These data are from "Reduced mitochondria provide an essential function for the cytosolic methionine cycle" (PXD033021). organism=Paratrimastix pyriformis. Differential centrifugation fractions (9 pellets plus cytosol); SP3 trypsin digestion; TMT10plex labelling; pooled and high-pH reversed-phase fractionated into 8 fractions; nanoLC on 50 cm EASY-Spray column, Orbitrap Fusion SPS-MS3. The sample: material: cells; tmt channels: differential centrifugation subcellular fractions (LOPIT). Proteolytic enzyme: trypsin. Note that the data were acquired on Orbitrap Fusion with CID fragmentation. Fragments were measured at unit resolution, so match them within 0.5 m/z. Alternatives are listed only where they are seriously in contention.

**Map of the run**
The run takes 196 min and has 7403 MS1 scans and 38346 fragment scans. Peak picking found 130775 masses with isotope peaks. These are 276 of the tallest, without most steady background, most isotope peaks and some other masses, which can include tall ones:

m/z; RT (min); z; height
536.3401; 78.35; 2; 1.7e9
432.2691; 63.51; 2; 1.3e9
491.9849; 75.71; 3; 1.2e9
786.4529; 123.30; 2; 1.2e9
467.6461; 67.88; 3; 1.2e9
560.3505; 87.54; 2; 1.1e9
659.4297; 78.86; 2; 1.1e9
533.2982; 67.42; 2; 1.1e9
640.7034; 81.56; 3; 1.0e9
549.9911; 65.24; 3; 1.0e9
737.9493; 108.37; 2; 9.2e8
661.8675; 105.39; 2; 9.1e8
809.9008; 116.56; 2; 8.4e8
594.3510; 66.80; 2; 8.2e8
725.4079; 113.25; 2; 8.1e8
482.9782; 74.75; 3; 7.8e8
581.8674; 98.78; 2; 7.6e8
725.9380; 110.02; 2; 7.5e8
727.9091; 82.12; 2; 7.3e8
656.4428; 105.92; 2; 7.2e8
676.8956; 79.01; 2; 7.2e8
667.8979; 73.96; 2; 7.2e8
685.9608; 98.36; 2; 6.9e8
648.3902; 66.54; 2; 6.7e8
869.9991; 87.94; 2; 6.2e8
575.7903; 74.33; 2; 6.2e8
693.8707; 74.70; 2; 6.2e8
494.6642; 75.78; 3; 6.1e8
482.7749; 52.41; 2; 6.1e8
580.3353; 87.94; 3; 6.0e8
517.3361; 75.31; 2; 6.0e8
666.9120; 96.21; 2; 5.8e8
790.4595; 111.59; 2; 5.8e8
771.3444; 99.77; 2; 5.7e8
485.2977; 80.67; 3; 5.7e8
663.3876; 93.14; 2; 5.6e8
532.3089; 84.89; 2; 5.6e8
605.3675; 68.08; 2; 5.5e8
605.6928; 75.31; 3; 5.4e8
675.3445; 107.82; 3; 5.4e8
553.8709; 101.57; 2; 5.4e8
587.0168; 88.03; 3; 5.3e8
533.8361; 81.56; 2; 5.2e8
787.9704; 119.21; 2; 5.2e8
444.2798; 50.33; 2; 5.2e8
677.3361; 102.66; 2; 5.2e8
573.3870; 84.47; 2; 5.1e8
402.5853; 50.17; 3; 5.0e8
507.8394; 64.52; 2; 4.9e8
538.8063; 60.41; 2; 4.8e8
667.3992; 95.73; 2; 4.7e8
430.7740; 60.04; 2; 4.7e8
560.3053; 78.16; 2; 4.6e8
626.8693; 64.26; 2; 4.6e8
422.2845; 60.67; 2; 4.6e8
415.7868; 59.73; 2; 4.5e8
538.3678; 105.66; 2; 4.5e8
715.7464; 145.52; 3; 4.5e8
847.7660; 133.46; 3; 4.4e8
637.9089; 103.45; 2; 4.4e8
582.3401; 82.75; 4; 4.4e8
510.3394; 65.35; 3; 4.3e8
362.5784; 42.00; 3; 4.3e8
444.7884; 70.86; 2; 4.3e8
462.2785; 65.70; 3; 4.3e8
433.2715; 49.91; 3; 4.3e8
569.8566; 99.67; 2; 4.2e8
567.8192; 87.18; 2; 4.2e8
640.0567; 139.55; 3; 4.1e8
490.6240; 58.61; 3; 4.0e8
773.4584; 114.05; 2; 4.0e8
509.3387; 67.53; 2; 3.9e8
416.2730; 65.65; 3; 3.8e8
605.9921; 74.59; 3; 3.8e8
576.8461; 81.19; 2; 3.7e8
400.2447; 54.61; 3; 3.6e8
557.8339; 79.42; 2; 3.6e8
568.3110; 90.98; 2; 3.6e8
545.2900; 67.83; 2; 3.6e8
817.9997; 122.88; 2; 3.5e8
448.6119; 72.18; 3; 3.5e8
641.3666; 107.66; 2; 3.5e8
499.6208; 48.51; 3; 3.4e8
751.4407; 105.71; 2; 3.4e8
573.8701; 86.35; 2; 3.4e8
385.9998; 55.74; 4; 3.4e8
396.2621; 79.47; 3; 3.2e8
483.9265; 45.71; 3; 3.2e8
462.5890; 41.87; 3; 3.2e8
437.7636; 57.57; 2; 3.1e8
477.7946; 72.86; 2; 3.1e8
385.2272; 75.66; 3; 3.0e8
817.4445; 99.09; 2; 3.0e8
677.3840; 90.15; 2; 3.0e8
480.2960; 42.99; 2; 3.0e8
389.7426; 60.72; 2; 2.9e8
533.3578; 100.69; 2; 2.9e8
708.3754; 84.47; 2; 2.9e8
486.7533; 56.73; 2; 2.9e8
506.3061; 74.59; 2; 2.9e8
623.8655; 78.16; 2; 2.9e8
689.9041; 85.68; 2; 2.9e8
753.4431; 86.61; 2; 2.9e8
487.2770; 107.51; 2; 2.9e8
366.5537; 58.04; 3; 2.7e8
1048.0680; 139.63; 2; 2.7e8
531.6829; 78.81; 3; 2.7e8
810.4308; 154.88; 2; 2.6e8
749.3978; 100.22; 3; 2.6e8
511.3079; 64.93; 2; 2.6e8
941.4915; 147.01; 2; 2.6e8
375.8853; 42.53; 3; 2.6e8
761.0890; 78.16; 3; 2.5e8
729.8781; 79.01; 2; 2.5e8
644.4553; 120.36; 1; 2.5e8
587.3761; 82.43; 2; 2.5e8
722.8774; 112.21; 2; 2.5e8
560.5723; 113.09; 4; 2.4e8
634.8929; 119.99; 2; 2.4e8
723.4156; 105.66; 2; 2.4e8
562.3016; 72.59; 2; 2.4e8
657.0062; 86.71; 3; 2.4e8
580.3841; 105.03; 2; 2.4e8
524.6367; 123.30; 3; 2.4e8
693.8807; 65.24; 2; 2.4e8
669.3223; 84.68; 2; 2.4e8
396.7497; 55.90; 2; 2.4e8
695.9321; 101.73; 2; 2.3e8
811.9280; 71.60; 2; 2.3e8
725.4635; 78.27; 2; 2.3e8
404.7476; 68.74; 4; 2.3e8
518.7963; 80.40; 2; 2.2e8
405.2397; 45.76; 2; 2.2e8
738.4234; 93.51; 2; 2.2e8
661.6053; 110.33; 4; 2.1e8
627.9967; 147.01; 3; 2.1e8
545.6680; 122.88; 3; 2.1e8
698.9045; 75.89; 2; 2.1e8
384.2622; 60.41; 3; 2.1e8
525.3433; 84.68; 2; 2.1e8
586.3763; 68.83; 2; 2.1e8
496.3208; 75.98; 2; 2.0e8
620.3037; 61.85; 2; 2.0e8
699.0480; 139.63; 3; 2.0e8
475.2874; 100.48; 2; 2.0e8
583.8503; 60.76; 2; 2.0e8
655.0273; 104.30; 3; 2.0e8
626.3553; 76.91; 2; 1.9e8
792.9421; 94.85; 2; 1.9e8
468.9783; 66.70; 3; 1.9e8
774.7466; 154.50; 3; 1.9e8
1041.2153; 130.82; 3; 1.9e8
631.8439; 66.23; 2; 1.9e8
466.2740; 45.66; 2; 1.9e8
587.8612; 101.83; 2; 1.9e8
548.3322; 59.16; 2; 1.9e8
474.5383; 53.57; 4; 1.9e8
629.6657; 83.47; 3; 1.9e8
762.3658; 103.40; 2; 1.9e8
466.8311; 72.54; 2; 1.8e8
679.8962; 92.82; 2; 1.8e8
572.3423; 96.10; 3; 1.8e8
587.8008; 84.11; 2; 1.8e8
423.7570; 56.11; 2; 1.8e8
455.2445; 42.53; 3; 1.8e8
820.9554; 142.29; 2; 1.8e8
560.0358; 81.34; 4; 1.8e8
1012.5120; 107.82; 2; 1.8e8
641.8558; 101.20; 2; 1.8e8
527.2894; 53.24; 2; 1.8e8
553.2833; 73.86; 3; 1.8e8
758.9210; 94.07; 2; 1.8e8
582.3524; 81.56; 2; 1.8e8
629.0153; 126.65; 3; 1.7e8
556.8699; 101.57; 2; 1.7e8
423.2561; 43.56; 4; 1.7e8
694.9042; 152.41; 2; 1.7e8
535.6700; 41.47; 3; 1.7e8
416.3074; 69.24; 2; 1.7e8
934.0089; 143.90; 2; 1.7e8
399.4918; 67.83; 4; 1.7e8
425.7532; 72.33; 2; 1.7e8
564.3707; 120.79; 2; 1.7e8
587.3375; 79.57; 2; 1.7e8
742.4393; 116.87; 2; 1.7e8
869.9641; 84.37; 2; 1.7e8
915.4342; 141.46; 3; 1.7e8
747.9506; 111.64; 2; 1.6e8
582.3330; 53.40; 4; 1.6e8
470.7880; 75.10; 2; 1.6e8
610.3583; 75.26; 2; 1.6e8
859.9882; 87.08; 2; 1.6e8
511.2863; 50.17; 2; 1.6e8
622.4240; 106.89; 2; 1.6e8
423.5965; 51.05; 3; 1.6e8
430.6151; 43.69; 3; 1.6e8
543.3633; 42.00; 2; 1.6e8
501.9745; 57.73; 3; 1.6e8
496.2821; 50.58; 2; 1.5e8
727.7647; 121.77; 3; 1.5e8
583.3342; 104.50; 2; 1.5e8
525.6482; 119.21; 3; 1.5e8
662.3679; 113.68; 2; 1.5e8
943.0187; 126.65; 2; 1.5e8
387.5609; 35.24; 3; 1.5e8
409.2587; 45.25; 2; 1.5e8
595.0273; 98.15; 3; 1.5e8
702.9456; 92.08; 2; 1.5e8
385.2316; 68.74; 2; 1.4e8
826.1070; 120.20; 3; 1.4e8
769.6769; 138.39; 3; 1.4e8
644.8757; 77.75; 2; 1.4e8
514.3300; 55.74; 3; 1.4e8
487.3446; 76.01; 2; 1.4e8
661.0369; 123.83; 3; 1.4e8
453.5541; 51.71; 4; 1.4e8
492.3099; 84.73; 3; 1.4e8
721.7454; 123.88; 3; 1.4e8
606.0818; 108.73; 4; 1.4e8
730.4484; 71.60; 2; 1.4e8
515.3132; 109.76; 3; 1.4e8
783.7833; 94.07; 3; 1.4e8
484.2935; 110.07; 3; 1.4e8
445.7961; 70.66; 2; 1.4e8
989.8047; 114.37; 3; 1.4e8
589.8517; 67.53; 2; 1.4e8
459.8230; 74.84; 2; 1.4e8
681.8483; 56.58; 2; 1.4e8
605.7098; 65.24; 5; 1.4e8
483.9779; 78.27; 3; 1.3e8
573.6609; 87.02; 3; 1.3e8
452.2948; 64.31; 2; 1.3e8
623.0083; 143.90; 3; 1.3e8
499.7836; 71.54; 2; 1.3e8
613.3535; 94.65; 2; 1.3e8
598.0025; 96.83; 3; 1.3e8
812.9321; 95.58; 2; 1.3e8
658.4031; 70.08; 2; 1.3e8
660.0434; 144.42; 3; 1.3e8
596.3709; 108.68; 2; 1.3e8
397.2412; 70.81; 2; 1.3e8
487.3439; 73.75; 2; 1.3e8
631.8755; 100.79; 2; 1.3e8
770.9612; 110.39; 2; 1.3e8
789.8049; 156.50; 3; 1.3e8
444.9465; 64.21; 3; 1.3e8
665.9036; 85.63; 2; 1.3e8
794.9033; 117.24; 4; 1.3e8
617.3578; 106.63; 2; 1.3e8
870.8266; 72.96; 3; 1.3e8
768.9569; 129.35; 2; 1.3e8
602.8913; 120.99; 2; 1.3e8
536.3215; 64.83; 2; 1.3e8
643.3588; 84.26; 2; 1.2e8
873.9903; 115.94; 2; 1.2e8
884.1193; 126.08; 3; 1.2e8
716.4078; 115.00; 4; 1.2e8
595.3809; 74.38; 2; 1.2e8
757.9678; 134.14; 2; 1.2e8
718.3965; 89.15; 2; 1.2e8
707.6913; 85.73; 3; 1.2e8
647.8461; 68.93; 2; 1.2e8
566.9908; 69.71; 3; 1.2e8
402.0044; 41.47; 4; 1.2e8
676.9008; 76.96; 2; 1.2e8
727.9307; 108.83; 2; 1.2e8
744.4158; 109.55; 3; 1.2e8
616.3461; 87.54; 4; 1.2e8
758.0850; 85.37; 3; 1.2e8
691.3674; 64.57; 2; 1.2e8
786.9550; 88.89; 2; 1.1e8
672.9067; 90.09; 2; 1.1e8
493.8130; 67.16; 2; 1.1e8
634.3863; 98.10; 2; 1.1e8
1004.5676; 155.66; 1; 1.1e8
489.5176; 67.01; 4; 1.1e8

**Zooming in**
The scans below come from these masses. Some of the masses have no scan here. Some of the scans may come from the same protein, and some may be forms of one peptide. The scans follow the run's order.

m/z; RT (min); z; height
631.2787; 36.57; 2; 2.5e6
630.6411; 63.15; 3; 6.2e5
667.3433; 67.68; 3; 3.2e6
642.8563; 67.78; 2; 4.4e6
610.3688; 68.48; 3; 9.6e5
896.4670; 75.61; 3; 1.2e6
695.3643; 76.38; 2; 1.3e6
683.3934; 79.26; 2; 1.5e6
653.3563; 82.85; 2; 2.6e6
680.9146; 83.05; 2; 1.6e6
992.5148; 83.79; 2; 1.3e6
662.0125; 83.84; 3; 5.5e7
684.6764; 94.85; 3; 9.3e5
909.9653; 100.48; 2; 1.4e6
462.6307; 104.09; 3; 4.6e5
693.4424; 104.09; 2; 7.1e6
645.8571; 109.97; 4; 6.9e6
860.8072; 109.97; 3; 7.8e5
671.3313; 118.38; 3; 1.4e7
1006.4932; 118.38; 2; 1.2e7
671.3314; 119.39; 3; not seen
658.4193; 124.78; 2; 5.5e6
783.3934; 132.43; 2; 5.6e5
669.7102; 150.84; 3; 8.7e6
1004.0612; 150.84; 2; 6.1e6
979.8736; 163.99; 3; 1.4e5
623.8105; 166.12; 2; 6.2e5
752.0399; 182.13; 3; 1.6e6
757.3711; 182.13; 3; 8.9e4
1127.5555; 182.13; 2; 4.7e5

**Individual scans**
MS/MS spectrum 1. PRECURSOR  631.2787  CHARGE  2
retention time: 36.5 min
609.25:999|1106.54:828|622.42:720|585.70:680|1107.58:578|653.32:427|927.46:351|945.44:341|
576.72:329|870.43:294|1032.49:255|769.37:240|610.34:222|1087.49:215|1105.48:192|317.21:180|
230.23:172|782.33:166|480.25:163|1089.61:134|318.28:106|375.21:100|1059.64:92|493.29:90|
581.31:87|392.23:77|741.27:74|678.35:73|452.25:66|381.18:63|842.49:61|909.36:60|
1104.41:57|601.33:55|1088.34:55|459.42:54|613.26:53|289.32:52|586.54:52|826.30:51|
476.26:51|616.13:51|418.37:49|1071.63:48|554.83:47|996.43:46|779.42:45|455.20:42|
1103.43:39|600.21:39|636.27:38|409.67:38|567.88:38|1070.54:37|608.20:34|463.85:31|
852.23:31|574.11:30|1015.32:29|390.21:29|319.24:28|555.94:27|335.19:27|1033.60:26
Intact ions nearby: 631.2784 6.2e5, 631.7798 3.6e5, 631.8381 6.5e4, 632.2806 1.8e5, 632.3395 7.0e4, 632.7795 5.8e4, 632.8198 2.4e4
Candidates:
1) [TMT6plex]-SYEC[Carbamidomethyl]TGC[Carbamidomethyl]R - confident, 99%
Annotation:
289.32	a1
317.21	b1
335.19	y2
375.21	y3-NH3
392.23	y3
452.25	a2
476.26	y4-NH3
480.25	b2
493.29	y4
581.31	a3
609.25	b3
610.34	b3 M+1
622.42	parent-H2O^2
636.27	y5-NH3
653.32	y5
769.37	b4
782.33	y6
870.43	b5
909.36	b6-H2O
927.46	b6
945.44	y7
1087.49	b7
1088.34	b7 M+1

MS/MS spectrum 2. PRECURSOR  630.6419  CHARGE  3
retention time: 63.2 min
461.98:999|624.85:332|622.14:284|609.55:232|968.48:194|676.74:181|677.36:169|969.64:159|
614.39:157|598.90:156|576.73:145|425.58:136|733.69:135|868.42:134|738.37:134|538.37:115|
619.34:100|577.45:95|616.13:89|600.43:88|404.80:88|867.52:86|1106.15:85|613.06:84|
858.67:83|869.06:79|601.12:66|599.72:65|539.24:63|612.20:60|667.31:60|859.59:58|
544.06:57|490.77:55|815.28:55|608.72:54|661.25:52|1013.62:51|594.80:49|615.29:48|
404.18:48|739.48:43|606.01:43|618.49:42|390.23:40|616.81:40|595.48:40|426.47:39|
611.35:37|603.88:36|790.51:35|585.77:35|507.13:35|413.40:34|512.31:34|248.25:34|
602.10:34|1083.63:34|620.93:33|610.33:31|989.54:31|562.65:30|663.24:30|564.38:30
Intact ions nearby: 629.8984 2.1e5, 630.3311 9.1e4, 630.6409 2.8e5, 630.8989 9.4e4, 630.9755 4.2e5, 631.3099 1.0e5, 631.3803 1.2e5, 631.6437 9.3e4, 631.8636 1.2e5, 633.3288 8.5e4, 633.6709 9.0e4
Candidates:
1) [TMT6plex]-YREEDTEAQ[Deamidated]LYSR - confident, 98%
Annotation:
461.98	b5^2
512.31	b6^2
538.37	y4
576.73	b7^2
624.85	parent-H2O^3
667.31	y5
676.74	b9^2
733.69	b10^2
738.37	y6
739.48	y6 M+1
790.51	b4-NH3
858.67	b12^2
867.52	y7
968.48	y8
1083.63	y9

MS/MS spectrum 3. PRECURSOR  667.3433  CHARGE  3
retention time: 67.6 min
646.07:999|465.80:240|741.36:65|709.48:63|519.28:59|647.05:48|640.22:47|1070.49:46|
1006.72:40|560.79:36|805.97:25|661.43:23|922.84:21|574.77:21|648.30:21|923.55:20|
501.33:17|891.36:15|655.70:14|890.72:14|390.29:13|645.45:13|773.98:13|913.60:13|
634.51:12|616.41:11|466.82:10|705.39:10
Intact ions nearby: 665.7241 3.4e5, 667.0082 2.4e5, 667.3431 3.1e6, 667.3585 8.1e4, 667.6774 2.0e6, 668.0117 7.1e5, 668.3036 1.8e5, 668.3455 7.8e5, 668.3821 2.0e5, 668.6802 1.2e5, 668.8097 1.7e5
Candidates:
1) [TMT6plex]-EK[TMT6plex]VDAFM[Oxidation]ADETNR - confident, 99%
Annotation:
465.80	b4^2
519.28	y4
574.77	b6^2
661.43	parent-H2O^3
705.39	y6
741.36	b9^2
805.97	b10^2
1070.49	y9

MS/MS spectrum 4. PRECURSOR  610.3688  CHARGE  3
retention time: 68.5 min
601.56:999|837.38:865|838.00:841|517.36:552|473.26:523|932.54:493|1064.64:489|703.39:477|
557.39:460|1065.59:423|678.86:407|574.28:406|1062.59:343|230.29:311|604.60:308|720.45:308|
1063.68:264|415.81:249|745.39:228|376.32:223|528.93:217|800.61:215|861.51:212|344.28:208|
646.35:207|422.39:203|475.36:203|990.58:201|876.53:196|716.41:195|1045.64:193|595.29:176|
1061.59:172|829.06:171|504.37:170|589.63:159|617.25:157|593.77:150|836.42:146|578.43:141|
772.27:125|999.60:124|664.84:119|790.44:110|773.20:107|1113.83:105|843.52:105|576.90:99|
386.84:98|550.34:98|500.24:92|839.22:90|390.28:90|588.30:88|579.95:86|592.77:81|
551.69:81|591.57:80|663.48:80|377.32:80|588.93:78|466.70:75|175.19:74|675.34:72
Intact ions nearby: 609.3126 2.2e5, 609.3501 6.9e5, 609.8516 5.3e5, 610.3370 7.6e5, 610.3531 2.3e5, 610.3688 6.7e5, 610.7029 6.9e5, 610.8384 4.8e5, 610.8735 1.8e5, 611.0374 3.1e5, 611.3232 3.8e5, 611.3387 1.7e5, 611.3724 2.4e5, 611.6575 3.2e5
Candidates:
1) [TMT6plex]-C[Carbamidomethyl]NLVGPEK[TMT6plex]PK[TMT6plex] - confident, 99%
Annotation:
376.32	y1
377.32	y1 M+1
390.28	b1
415.81	y3^2
473.26	y2
500.24	b7^2
504.37	b2
528.93	y5^2
557.39	y6^2
604.60	parent-H2O^3
617.25	b3
663.48	y8^2
678.86	b8^2
716.41	b4
720.45	y9^2
999.60	b7
1113.83	y6

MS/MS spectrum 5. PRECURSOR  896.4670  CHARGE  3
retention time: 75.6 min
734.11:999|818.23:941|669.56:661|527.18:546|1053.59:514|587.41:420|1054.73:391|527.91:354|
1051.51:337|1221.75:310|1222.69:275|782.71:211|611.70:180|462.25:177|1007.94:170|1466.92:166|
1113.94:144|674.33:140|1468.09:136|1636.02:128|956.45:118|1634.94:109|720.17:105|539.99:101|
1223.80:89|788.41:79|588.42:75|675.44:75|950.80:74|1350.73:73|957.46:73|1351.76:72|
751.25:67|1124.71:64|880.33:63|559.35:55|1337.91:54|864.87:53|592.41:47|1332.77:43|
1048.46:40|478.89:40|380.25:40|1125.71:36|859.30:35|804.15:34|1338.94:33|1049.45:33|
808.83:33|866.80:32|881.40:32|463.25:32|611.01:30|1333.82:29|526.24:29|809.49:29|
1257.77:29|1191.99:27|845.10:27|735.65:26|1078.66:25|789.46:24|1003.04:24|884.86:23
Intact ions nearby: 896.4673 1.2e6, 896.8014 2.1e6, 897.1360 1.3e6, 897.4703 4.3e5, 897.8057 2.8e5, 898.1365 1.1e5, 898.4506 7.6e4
Candidates:
1) [TMT6plex]-K[TMT6plex]PPPAEGSDEPAPPANPDGVMR - confident, 99%
Annotation:
462.25	y4
463.25	y4 M+1
478.89	y9^2
527.18	y10^2
539.99	b6^2
587.41	b1
588.42	b1 M+1
611.70	y12^2 or b8^2
669.56	b9^2
674.33	y6
675.44	y6 M+1
734.11	b10^2
782.71	b11^2
788.41	y7
789.46	y7 M+1
818.23	b12^2
859.30	y8
950.80	b15^2
956.45	y9
957.46	y9 M+1
1007.94	b16^2
1053.59	y10
1054.73	y10 M+1
1078.66	b6
1113.94	b18^2
1221.75	y12
1350.73	y13
1351.76	y13 M+1
1466.92	b10
1468.09	b10 M+1
1634.94	b12
1636.02	b12 M+1

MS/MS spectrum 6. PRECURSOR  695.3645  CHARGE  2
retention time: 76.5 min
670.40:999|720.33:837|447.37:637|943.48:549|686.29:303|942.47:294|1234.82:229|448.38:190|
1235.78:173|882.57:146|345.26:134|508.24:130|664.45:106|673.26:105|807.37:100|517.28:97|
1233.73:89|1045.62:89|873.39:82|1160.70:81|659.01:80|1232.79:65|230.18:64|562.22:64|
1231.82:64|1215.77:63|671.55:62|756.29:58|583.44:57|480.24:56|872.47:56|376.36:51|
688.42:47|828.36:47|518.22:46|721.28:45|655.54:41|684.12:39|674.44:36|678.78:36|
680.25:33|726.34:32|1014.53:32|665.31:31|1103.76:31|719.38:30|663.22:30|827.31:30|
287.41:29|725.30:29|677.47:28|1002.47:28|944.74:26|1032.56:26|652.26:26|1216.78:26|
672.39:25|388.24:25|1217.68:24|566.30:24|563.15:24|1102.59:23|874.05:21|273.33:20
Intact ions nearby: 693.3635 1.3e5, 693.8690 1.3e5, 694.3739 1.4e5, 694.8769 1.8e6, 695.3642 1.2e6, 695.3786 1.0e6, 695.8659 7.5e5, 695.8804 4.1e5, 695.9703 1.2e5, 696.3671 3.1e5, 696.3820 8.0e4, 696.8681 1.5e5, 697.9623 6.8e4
Candidates:
1) [TMT6plex]-DYPDSPPTLR - confident, 99%
Annotation:
345.26	b1
480.24	a2
508.24	b2
566.30	y5-NH3
583.44	y5
670.40	y6
671.55	y6 M+1
686.29	parent-H2O^2
720.33	b4
721.28	b4 M+1
807.37	b5
882.57	y8
1045.62	y9
1102.59	b8
1215.77	b9
1216.78	b9 M+1

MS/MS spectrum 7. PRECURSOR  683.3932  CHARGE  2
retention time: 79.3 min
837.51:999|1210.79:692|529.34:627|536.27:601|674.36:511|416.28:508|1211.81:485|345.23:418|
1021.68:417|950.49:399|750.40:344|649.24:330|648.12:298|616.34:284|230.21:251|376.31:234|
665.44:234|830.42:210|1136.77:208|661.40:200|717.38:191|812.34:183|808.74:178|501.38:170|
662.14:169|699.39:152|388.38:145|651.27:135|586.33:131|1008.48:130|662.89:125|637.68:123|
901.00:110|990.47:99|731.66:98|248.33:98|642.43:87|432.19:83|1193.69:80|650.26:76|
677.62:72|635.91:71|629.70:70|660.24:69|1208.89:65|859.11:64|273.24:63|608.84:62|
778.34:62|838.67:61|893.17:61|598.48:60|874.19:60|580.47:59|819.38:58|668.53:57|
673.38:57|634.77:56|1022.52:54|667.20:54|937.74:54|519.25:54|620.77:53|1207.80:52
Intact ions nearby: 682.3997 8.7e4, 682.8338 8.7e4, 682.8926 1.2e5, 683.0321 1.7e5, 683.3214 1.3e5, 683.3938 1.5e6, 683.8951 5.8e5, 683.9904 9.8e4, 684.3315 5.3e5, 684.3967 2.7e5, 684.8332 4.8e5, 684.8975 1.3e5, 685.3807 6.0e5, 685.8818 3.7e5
Candidates:
1) [TMT6plex]-N[Deamidated]AISTIC[Carbamidomethyl]K[TMT6plex] - confident, 99%
Annotation:
345.23	b1
376.31	y1
416.28	b2
501.38	a3
519.25	y2-NH3
529.34	b3
536.27	y2
616.34	b4
649.24	y3
650.26	y3 M+1
674.36	parent-H2O^2
699.39	b5-H2O
717.38	b5
750.40	y4
819.38	y5-H2O
830.42	b6
837.51	y5
838.67	y5 M+1
950.49	y6
990.47	b7
1021.68	y7
1022.52	y7 M+1

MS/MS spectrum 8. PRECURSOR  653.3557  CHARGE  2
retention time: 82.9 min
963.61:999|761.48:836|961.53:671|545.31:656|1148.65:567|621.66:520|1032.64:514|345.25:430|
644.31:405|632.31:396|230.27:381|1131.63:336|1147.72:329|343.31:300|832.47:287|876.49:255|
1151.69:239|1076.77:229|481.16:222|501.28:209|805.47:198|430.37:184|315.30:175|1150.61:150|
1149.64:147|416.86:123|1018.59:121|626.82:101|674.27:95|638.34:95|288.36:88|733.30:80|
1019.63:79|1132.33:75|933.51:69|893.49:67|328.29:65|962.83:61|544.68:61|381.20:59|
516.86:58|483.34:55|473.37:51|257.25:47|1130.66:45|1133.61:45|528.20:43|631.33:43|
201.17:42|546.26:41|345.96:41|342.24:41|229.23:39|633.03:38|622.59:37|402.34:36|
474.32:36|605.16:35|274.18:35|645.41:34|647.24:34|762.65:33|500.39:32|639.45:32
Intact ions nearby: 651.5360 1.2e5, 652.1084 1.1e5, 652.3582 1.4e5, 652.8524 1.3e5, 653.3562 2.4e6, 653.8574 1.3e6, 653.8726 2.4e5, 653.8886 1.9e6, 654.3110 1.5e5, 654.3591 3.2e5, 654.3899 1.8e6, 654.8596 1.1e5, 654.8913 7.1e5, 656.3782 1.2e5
Candidates:
1) [TMT6plex]-LSAMEAEAVR - confident, 99%
Annotation:
257.25	y2-NH3
274.18	y2
315.30	a1
328.29	y3-NH3
343.31	b1
345.25	y3
402.34	a2
430.37	b2
473.37	a3
474.32	y4
483.34	b3-H2O
501.28	b3
545.31	y5
546.26	y5 M+1
632.31	b4
644.31	parent-H2O^2
674.27	y6
761.48	b5
762.65	b5 M+1
805.47	y7
832.47	b6
876.49	y8
933.51	a7
961.53	b7
963.61	y9
1032.64	b8
1131.63	b9

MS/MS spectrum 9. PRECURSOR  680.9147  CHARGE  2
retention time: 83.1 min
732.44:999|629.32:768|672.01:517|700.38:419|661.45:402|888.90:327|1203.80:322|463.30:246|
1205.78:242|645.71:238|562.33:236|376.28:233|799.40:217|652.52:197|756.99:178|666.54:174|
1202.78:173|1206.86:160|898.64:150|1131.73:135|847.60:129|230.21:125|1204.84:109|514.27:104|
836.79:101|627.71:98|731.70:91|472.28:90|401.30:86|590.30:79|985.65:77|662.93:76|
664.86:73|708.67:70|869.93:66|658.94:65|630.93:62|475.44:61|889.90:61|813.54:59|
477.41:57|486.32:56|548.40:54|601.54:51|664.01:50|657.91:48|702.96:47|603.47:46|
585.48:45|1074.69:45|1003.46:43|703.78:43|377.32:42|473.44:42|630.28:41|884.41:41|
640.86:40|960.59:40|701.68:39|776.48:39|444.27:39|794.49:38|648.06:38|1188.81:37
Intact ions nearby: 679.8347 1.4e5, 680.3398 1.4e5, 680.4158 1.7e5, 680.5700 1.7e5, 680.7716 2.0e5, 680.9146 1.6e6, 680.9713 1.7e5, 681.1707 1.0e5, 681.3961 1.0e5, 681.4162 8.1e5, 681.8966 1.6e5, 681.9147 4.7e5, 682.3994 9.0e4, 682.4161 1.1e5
Candidates:
1) [TMT6plex]-GNLDAVVSK[TMT6plex] - confident, 99%
Annotation:
376.28	y1
377.32	y1 M+1
401.30	b2
463.30	y2
486.32	a3
514.27	b3
562.33	y3
629.32	b4
630.28	b4 M+1
661.45	y4
672.01	parent-H2O^2
700.38	b5
732.44	y5
799.40	b6
847.60	y6
898.64	b7
960.59	y7
985.65	b8
1074.69	y8

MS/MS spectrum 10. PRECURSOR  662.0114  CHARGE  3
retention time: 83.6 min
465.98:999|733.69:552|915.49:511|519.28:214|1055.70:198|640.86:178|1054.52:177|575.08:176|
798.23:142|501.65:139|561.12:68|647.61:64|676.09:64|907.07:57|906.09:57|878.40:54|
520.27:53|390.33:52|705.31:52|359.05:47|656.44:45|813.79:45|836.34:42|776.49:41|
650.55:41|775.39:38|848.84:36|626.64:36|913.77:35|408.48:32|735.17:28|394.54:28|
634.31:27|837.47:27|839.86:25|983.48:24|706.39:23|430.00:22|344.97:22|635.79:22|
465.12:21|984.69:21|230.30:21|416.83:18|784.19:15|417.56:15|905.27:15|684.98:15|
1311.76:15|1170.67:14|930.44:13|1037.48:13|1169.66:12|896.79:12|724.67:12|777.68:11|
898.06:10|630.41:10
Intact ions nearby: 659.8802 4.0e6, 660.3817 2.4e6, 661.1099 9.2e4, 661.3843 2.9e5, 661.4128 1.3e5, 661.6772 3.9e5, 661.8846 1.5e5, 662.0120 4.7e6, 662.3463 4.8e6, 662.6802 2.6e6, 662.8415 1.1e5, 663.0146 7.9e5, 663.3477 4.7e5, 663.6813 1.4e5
Compared with scan 3, the neutral mass is about 16.00 Da lighter. Shared peaks include that scan's b4^2, b6^2, y4 and y6. Shifted by that mass, divided by the ion's charge: that scan's b9^2 to 733.69, b10^2 to 798.23, y9 to 1054.52.
Candidates:
1) [TMT6plex]-EK[TMT6plex]VDAFMADETNR - confident, 99%
Annotation:
390.33	y3
408.48	b3^2
465.98	b4^2
501.65	b5^2
519.28	y4
520.27	y4 M+1
575.08	b6^2
634.31	y5
640.86	b7^2
676.09	b8^2
705.31	y6
706.39	y6 M+1
733.69	b9^2
798.23	b10^2
836.34	y7
837.47	y7 M+1
983.48	y8
1054.52	y9

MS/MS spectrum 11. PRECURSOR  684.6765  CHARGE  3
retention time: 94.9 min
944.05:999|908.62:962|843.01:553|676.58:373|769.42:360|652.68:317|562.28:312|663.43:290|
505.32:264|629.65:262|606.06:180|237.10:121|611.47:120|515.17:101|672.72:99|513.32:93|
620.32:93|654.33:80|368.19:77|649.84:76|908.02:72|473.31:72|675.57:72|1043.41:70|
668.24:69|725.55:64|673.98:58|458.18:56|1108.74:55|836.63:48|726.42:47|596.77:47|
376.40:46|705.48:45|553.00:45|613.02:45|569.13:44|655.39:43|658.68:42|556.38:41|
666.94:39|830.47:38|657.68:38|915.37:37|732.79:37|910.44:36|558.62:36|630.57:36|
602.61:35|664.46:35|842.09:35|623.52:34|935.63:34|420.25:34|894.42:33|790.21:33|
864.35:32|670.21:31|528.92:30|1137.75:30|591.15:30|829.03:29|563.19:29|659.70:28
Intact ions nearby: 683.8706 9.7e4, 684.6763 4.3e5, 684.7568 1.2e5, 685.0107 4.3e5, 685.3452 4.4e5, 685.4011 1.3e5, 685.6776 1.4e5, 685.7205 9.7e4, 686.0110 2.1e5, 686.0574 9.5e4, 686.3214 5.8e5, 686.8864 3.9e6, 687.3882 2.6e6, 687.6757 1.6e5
Candidates:
1) [TMT6plex]-HK[TMT6plex]DAVPDMGQFMAM[Oxidation] - confident, 99%
Annotation:
237.10	y2
368.19	y3
505.32	b5^2
513.32	b10^3 or y9-H2O^2
515.17	y4
562.28	b11^3
606.06	b12^3
611.47	b7^2
629.65	b13^3
676.58	b8^2
705.48	b9^2
769.42	b10^2
843.01	b11^2
908.62	b12^2
910.44	b4
944.05	b13^2
1043.41	y9

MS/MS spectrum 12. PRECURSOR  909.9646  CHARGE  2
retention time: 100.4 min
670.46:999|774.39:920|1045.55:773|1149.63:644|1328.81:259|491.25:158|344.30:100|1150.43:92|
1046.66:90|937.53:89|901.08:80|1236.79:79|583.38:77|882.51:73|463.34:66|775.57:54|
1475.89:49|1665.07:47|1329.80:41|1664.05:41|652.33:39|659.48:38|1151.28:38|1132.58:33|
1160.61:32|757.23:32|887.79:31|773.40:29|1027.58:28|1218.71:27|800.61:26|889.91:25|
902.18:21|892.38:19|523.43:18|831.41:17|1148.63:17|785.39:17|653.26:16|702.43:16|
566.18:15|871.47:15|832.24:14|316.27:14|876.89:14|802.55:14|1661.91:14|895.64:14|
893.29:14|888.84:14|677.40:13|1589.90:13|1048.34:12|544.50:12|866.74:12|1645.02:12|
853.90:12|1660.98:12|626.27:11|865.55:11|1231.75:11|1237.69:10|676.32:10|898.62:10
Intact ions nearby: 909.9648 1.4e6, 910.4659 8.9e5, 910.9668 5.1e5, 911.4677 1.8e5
Against scan 6, the neutral mass is about 429.20 Da heavier. Shared peaks include scan 6's y5, y6, y8 and y9. Moved by the same mass: scan 6's b1 to 774.39 (b5 here), b2 to 937.53 (b6 here), b4 to 1149.63 (b8 here), b5 to 1236.79 (b9 here).
Candidates:
1) [TMT6plex]-NFPADYPDSPPTLR - confident, 99%
Annotation:
344.30	b1
463.34	a2
491.25	b2
583.38	y5
652.33	y6-H2O
653.26	y6-H2O M+1
659.48	b4
670.46	y6
774.39	b5
775.57	b5 M+1
882.51	y8
901.08	parent-H2O^2
937.53	b6
1027.58	y9-H2O
1045.55	y9
1046.66	y9 M+1
1132.58	b8-NH3
1149.63	b8
1160.61	y10
1218.71	b9-H2O
1236.79	b9
1237.69	b9 M+1
1328.81	y12
1329.80	y12 M+1
1475.89	y13

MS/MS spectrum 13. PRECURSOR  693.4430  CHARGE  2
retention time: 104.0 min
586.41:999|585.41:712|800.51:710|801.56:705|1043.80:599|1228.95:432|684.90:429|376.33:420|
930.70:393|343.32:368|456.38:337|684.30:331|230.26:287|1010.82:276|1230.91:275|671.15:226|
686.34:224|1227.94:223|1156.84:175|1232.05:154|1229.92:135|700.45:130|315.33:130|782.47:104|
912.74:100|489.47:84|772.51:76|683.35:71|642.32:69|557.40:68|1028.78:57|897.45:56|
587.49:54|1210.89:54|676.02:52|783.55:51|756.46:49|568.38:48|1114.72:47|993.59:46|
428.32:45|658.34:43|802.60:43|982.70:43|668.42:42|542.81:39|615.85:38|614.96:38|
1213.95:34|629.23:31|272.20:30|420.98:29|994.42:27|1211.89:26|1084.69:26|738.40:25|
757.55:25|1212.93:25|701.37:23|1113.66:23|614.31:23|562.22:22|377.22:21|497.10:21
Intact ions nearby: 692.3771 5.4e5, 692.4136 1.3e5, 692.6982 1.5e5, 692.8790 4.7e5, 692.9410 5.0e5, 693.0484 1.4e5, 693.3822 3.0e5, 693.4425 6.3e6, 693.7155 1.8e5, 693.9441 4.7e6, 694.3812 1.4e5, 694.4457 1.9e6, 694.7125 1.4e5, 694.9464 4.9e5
Candidates:
1) [TMT6plex]-LLETNPLK[TMT6plex] - confident, 99%
Annotation:
315.33	a1
343.32	b1
376.33	y1
377.22	y1 M+1
428.32	a2
456.38	b2
489.47	y2
557.40	a3
585.41	b3
586.41	y3
587.49	y3 M+1
668.42	b4-H2O
684.90	parent-H2O^2
686.34	b4
700.45	y4
701.37	y4 M+1
772.51	a5
782.47	b5-H2O
800.51	b5
801.56	y5
802.60	y5 M+1
897.45	b6
930.70	y6
982.70	a7
993.59	b7-NH3
994.42	b7-NH3 M+1
1010.82	b7
1043.80	y7

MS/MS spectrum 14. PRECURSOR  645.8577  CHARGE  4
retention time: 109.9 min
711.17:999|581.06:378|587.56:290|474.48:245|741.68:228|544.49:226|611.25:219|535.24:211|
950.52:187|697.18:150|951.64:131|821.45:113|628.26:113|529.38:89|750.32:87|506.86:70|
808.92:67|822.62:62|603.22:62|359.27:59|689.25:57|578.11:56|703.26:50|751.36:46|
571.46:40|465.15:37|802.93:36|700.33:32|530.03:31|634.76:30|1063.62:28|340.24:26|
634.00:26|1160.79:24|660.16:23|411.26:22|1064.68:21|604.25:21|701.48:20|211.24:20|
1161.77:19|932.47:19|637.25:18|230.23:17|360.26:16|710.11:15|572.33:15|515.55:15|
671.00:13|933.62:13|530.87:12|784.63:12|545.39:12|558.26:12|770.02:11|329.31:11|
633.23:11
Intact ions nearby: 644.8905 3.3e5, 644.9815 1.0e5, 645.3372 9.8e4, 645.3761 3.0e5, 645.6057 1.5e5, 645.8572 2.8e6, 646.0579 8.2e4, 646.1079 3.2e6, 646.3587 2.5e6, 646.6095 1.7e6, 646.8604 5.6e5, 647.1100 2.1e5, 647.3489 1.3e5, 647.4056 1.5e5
Candidates:
1) [TMT6plex]-VLEEK[TMT6plex]PEHPLEAFEDIAR - confident, 99%
Annotation:
359.27	y3
360.26	y3 M+1
411.26	y7^2
474.48	y4
529.38	b5^2
544.49	b10^3
571.46	b3
572.33	b3 M+1
578.11	b6^2
581.06	y10^2
587.56	b11^3
603.22	y5
604.25	y5 M+1
611.25	b12^3
700.33	b4
711.17	b8^2
741.68	b15^3
750.32	y6
751.36	y6 M+1
821.45	y7
822.62	y7 M+1
950.52	y8
951.64	y8 M+1
1063.62	y9
1064.68	y9 M+1
1160.79	y10
1161.77	y10 M+1

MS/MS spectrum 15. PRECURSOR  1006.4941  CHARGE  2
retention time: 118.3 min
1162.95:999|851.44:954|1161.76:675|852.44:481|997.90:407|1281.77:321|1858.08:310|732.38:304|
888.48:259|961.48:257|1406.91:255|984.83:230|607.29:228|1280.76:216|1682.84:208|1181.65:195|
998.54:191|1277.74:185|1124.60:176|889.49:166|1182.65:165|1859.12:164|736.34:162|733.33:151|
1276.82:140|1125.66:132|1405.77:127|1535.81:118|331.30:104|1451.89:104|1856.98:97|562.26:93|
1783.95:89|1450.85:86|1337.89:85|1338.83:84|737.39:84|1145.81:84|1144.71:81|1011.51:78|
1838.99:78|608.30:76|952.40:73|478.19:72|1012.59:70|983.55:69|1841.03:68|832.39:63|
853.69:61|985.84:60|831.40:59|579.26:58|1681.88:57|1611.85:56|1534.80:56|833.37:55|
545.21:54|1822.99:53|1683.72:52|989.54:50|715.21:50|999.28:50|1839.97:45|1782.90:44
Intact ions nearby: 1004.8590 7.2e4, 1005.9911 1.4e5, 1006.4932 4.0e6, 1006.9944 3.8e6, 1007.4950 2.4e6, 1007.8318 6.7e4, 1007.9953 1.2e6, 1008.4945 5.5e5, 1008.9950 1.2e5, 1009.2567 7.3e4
Candidates:
1) [TMT6plex]-TFEEDC[Carbamidomethyl]LGVGLC[Carbamidomethyl]INR - confident, 99%
Annotation:
331.30	b1
478.19	b2
545.21	y4-NH3
562.26	y4
579.26	a3
607.29	b3
608.30	b3 M+1
732.38	y6
733.33	y6 M+1
736.34	b4
737.39	b4 M+1
831.40	y7
832.39	y14-H2O^2
851.44	b5
852.44	b5 M+1
888.48	y8
889.49	y8 M+1
997.90	parent-H2O^2
1011.51	b6
1124.60	b7
1125.66	b7 M+1
1144.71	y10-NH3
1161.76	y10
1181.65	b8
1182.65	b8 M+1
1276.82	y11
1280.76	b9
1337.89	b10
1338.83	b10 M+1
1405.77	y12
1450.85	b11
1534.80	y13
1681.88	y14

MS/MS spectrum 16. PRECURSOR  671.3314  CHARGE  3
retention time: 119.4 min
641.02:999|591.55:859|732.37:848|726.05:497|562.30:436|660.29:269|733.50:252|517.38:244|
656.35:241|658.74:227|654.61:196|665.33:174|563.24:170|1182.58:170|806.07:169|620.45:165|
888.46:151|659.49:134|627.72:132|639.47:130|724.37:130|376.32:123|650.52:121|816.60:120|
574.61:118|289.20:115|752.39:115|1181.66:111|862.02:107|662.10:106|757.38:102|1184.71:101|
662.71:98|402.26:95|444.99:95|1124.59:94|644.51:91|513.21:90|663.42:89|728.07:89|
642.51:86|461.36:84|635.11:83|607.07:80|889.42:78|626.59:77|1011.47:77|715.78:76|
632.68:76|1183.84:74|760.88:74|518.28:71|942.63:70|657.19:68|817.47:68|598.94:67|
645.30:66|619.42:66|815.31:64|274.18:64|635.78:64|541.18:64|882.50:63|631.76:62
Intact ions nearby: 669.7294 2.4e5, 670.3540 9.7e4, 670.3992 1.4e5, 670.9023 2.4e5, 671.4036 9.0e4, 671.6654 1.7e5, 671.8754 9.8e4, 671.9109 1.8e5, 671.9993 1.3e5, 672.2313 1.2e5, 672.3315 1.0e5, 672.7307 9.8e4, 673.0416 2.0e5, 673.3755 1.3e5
Same neutral mass as scan 15, at another charge. Shared peaks include that scan's b6, b7, b8, y4, y6 and y8.
Candidates:
1) [TMT6plex]-TFEEDC[Carbamidomethyl]LGVGLC[Carbamidomethyl]INR - confident, 99%
Annotation:
289.20	y2
402.26	y3
444.99	y8^2
562.30	y4
563.24	y4 M+1
591.55	b8^2
631.76	b9-H2O^2
641.02	b9^2
660.29	b10-H2O^2
665.33	parent-H2O^3
726.05	b11^2
732.37	y6
733.50	y6 M+1
806.07	b12^2
888.46	y8
889.42	y8 M+1
1011.47	b6
1124.59	b7
1181.66	b8

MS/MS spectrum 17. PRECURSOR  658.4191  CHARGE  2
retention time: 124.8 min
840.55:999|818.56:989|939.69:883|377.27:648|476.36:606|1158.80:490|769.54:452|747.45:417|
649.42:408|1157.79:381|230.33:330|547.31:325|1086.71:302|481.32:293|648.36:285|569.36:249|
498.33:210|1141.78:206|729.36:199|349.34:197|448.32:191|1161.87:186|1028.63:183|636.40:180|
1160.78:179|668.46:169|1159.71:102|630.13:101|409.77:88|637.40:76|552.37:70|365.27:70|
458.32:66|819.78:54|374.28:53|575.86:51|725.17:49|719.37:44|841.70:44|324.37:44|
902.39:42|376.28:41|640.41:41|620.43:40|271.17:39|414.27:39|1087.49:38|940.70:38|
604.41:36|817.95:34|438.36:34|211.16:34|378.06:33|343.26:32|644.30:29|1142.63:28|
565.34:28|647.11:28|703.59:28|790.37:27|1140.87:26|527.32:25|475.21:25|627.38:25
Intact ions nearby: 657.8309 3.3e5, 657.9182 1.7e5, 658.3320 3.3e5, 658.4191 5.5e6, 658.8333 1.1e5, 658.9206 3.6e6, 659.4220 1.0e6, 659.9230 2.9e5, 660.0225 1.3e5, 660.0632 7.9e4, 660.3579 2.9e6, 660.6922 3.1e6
Candidates:
1) [TMT6plex]-FVATVAPLLR - confident, 99%
Annotation:
271.17	y2-NH3
349.34	a1
377.27	b1
448.32	a2
458.32	b2-H2O
476.36	b2
481.32	y4-NH3
498.33	y4
547.31	b3
552.37	y5-NH3
569.36	y5
620.43	a4
648.36	b4
649.42	parent-H2O^2
668.46	y6
729.36	b5-H2O
747.45	b5
769.54	y7
818.56	b6
840.55	y8
841.70	y8 M+1
939.69	y9
940.70	y9 M+1
1028.63	b8
1141.78	b9
1142.63	b9 M+1

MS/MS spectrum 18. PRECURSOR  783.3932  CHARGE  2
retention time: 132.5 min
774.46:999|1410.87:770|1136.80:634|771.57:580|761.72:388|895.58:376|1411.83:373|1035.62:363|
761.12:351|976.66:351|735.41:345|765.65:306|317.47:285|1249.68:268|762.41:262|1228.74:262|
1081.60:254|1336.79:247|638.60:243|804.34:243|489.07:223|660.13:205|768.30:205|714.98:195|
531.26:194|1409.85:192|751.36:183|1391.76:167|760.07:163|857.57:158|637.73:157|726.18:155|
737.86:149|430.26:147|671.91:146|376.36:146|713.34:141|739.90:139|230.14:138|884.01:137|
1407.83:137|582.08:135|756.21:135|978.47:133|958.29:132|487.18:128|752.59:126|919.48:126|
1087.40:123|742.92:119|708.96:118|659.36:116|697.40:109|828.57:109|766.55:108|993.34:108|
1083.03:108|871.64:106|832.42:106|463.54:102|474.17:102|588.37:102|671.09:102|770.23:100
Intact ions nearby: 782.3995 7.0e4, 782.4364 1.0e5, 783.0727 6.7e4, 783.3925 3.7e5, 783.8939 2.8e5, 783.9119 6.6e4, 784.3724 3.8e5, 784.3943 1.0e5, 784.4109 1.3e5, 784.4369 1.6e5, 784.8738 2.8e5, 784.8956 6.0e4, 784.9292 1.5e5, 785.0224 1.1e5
Candidates:
1) [TMT6plex]-SLTGFC[Carbamidomethyl]WFYR - confident, 99%
Annotation:
317.47	b1
430.26	b2
531.26	b3
588.37	b4
735.41	b5
774.46	parent-H2O^2
895.58	b6
978.47	y6
1035.62	y7
1081.60	b7
1136.80	y8
1228.74	b8
1249.68	y9
1391.76	b9

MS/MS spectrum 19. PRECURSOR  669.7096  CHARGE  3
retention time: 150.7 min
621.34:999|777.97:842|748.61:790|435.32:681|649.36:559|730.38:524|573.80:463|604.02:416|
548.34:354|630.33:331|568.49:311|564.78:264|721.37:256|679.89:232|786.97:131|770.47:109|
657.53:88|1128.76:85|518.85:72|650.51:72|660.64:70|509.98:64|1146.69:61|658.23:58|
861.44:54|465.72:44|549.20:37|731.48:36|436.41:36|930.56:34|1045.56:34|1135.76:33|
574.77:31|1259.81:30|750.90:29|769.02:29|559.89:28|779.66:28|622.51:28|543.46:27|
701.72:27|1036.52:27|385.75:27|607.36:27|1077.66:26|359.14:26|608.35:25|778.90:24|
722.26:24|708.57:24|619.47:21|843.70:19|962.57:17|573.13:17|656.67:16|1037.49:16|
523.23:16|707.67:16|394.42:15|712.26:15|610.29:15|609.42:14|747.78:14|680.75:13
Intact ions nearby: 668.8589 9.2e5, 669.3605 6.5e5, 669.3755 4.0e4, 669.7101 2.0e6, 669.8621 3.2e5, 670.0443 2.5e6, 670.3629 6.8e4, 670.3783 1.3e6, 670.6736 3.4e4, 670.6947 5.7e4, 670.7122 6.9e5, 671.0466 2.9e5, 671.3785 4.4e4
Candidates:
1) [TMT6plex]-SLLNLC[Carbamidomethyl]DTLVTLPYR - confident, 99%
Annotation:
435.32	y3
436.41	y3 M+1
543.46	b3
548.34	y4
549.20	y4 M+1
564.78	b8-H2O^2
573.80	b8^2
619.47	y10^2
621.34	b9-H2O^2
630.33	b9^2
649.36	y5
650.51	y5 M+1
657.53	b4
679.89	b10^2
721.37	b11-H2O^2
730.38	b11^2
748.61	y6
770.47	b5
777.97	b12-H2O^2
786.97	b12^2
861.44	y7
930.56	b6
962.57	y8
1045.56	b7
1077.66	y9
1128.76	b8-H2O
1146.69	b8
1259.81	b9

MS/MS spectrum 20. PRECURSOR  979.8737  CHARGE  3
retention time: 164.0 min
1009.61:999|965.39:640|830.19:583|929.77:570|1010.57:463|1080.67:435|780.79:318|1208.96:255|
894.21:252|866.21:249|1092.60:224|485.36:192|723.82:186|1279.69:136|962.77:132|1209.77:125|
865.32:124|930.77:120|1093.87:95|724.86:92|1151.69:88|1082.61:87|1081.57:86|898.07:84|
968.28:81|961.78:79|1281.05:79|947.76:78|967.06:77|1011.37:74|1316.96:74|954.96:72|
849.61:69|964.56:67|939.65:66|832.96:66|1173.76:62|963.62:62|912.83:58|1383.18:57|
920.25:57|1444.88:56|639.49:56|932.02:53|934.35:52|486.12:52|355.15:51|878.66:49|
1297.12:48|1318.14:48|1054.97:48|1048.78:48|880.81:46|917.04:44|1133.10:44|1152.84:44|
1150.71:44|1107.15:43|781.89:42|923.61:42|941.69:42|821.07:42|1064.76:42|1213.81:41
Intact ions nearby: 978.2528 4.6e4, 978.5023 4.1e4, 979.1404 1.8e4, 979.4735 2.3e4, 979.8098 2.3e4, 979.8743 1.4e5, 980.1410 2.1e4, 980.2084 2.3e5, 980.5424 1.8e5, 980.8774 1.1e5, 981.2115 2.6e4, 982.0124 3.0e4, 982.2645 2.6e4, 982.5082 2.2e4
Candidates:
1) [TMT6plex]-LAAPGPIDQPAADLVAGAAPYYNALLR - probable, 90%
Annotation:
485.36	b3
639.49	b5
723.82	b13^2
780.79	b14^2
821.07	b15-H2O^2
830.19	b15^2
849.61	b7
894.21	b17^2
923.61	y18^2
929.77	b18^2
964.56	b8
965.39	b19^2
1009.61	y8
1010.57	y8 M+1
1080.67	y9
1081.57	y9 M+1
1092.60	b9 or y21-H2O^2
1151.69	y10
1152.84	y10 M+1
1279.69	y12

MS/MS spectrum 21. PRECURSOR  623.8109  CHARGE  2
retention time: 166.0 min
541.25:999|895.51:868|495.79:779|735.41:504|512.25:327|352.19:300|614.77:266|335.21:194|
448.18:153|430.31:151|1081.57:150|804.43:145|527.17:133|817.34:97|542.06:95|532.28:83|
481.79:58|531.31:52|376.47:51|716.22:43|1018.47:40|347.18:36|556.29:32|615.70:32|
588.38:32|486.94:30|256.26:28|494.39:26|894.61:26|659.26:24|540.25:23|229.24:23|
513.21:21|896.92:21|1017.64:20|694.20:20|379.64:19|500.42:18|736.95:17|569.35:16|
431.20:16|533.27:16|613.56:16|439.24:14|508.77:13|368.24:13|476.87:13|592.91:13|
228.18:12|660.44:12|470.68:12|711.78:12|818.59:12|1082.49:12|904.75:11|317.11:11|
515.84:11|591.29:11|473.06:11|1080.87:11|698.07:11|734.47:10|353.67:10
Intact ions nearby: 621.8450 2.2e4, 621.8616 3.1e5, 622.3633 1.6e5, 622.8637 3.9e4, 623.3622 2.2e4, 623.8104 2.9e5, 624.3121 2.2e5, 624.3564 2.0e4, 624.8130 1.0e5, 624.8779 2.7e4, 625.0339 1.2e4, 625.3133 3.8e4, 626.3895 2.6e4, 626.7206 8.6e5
Relative to scan 18, the neutral mass is about 319.16 Da lighter. Shared peaks include that scan's b2, b3, b4, b5, b6 and b7. Moved by the same mass: scan 18's y6 to 659.26 (y4 here), y7 to 716.22 (y5 here), y8 to 817.34 (y6 here).
Candidates:
1) [TMT6plex]-SLTGFC[Carbamidomethyl]WF - confident, 99%
Annotation:
335.21	y2-NH3
352.19	y2
430.31	b2
431.20	b2 M+1
512.25	y3
513.21	y3 M+1
531.31	b3
588.38	b4
614.77	parent-H2O^2
659.26	y4
660.44	y4 M+1
716.22	y5
735.41	b5
817.34	y6
895.51	b6
1081.57	b7
1082.49	b7 M+1

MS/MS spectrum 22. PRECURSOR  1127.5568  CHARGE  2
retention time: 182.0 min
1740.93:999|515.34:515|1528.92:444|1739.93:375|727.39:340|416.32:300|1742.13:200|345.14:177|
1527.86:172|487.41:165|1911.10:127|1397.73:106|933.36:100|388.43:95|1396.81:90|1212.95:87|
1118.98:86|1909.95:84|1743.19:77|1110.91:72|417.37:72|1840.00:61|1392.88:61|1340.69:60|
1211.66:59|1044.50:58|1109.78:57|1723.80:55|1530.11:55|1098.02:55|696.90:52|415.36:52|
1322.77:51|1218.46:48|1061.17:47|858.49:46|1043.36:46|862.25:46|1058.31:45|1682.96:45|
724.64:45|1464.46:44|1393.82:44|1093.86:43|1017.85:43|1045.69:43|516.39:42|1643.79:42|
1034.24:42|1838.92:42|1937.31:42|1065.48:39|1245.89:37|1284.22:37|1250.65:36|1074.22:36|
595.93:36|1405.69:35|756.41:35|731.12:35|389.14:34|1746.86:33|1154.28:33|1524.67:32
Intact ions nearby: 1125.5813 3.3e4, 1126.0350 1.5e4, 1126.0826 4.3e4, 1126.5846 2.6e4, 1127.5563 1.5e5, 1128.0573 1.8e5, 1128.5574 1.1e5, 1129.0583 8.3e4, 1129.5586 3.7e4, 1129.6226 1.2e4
Candidates:
1) [TMT6plex]-DAVPDMGQFMAMWLISGR - confident, 99%
Annotation:
345.14	b1
388.43	a2
415.36	y4-NH3
416.32	b2
417.37	b2 M+1
487.41	a3
515.34	b3
516.39	b3 M+1
727.39	b5
858.49	b6
933.36	y8
1043.36	b8
1211.66	y10
1322.77	y11-NH3
1392.88	b11
1393.82	b11 M+1
1396.81	y12
1527.86	y13
1739.93	y15
1838.92	y16
1909.95	y17

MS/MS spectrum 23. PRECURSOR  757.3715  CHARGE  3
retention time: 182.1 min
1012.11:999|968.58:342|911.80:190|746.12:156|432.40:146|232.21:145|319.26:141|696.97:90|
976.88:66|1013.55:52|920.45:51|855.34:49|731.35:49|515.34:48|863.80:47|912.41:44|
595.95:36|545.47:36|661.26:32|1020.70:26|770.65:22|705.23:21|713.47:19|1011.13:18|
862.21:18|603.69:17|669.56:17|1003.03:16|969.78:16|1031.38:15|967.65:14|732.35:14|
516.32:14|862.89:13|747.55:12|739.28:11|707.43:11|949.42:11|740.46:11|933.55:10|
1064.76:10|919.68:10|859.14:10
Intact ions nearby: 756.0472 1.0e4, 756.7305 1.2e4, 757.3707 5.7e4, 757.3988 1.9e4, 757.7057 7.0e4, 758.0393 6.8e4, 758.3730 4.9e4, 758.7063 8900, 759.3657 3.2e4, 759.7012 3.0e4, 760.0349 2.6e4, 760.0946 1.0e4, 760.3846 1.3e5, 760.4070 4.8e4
Candidates:
1) [TMT6plex]-DAVPDM[Oxidation]GQFMAMWLISGR - likely, 65%
2) [TMT6plex]-DAVPDMGQFM[Oxidation]AMWLISGR - unlikely, 20%
3) [TMT6plex]-DAVPDMGQFMAM[Oxidation]WLISGR - unlikely, 15%
Localization is not certain.
Annotation, assuming the first:
232.21	y2
319.26	y3
432.40	y4
515.34	b3
516.32	b3 M+1
545.47	y5
705.23	b11^2
731.35	y6
732.35	y6 M+1
770.65	b12^2
863.80	b13^2
911.80	b14-NH3^2
976.88	b15^2

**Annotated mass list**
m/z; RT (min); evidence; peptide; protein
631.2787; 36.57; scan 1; [TMT6plex]-SYEC[Carbamidomethyl]TGC[Carbamidomethyl]R; Ubiquitinconjugating enzyme subfamily protein (A0ABQ8UK41)
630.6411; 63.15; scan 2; [TMT6plex]-YREEDTEAQ[Deamidated]LYSR; Ubiquitinconjugating enzyme subfamily protein (A0ABQ8UK41)
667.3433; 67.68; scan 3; [TMT6plex]-EK[TMT6plex]VDAFM[Oxidation]ADETNR; Ubiquitinconjugating enzyme subfamily protein (A0ABQ8UK41)
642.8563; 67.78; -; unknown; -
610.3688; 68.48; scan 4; [TMT6plex]-C[Carbamidomethyl]NLVGPEK[TMT6plex]PK[TMT6plex]; Ubiquitinconjugating enzyme subfamily protein (A0ABQ8UK41)
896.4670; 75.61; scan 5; [TMT6plex]-K[TMT6plex]PPPAEGSDEPAPPANPDGVMR; Radial spoke head protein 4 A (A0ABQ8U6T1)
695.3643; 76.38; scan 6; [TMT6plex]-DYPDSPPTLR; Ubiquitinconjugating enzyme subfamily protein (A0ABQ8UK41)
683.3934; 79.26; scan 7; [TMT6plex]-N[Deamidated]AISTIC[Carbamidomethyl]K[TMT6plex]; Ubiquitinconjugating enzyme subfamily protein (A0ABQ8UK41)
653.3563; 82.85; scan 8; [TMT6plex]-LSAMEAEAVR; Penicillin acylase 2 (A0ABQ8UCX8)
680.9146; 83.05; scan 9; [TMT6plex]-GNLDAVVSK[TMT6plex]; Radial spoke head protein 4 A (A0ABQ8U6T1)
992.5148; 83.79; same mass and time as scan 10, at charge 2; [TMT6plex]-EK[TMT6plex]VDAFMADETNR; Ubiquitinconjugating enzyme subfamily protein (A0ABQ8UK41)
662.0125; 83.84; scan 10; [TMT6plex]-EK[TMT6plex]VDAFMADETNR; Ubiquitinconjugating enzyme subfamily protein (A0ABQ8UK41)
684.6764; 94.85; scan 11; [TMT6plex]-HK[TMT6plex]DAVPDMGQFMAM[Oxidation]; Ubiquitinconjugating enzyme subfamily protein (A0ABQ8UK41)
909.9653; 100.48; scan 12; [TMT6plex]-NFPADYPDSPPTLR; Ubiquitinconjugating enzyme subfamily protein (A0ABQ8UK41)
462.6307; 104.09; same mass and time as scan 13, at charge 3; [TMT6plex]-LLETNPLK[TMT6plex]; Radial spoke head protein 4 A (A0ABQ8U6T1)
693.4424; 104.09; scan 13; [TMT6plex]-LLETNPLK[TMT6plex]; Radial spoke head protein 4 A (A0ABQ8U6T1)
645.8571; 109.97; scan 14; [TMT6plex]-VLEEK[TMT6plex]PEHPLEAFEDIAR; Radial spoke head protein 4 A (A0ABQ8U6T1)
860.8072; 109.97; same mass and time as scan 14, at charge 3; [TMT6plex]-VLEEK[TMT6plex]PEHPLEAFEDIAR; Radial spoke head protein 4 A (A0ABQ8U6T1)
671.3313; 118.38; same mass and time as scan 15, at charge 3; [TMT6plex]-TFEEDC[Carbamidomethyl]LGVGLC[Carbamidomethyl]INR; Ubiquitinconjugating enzyme subfamily protein (A0ABQ8UK41)
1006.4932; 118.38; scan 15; [TMT6plex]-TFEEDC[Carbamidomethyl]LGVGLC[Carbamidomethyl]INR; Ubiquitinconjugating enzyme subfamily protein (A0ABQ8UK41)
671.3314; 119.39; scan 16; [TMT6plex]-TFEEDC[Carbamidomethyl]LGVGLC[Carbamidomethyl]INR; Ubiquitinconjugating enzyme subfamily protein (A0ABQ8UK41)
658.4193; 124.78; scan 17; [TMT6plex]-FVATVAPLLR; Penicillin acylase 2 (A0ABQ8UCX8)
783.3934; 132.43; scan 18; [TMT6plex]-SLTGFC[Carbamidomethyl]WFYR; Ubiquitinconjugating enzyme subfamily protein (A0ABQ8UK41)
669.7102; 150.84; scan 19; [TMT6plex]-SLLNLC[Carbamidomethyl]DTLVTLPYR; Oligosaccharyl transferase complex (A0ABQ8UNB0)
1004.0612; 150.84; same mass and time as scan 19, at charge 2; [TMT6plex]-SLLNLC[Carbamidomethyl]DTLVTLPYR; Oligosaccharyl transferase complex (A0ABQ8UNB0)
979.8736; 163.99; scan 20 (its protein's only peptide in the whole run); [TMT6plex]-LAAPGPIDQPAADLVAGAAPYYNALLR; Peptidase M20 (A0ABQ8U6D6) (rests on one peptide)
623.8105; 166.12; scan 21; [TMT6plex]-SLTGFC[Carbamidomethyl]WF; Ubiquitinconjugating enzyme subfamily protein (A0ABQ8UK41)
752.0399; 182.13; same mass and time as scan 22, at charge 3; [TMT6plex]-DAVPDMGQFMAMWLISGR; Ubiquitinconjugating enzyme subfamily protein (A0ABQ8UK41)
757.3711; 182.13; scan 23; [TMT6plex]-DAVPDM[Oxidation]GQFMAMWLISGR (site uncertain); Ubiquitinconjugating enzyme subfamily protein (A0ABQ8UK41)
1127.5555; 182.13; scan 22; [TMT6plex]-DAVPDMGQFMAMWLISGR; Ubiquitinconjugating enzyme subfamily protein (A0ABQ8UK41)

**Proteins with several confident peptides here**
- Scans 1, 2, 3, 4, 6, 7, 10, 11, 12, 15, 16, 18, 21, 22 and 23: 12 peptides of Ubiquitinconjugating enzyme subfamily protein (PAPYR_6789, A0ABQ8UK41). These scans cover residues 53-62, 82-95, 145-157, 168-175, 213-227, 285-292, 329-338 and 356-388 of its 1479 residues.
- Scans 5, 9, 13 and 14: 4 peptides of Radial spoke head protein 4 A (PAPYR_10039, A0ABQ8U6T1). These scans cover residues 181-198, 268-289, 320-327 and 480-488 of its 561 residues.
- Scans 8 and 17: 2 peptides of Penicillin acylase 2 (PAPYR_10525, A0ABQ8UCX8). These scans cover residues 933-942 and 984-993 of its 1042 residues.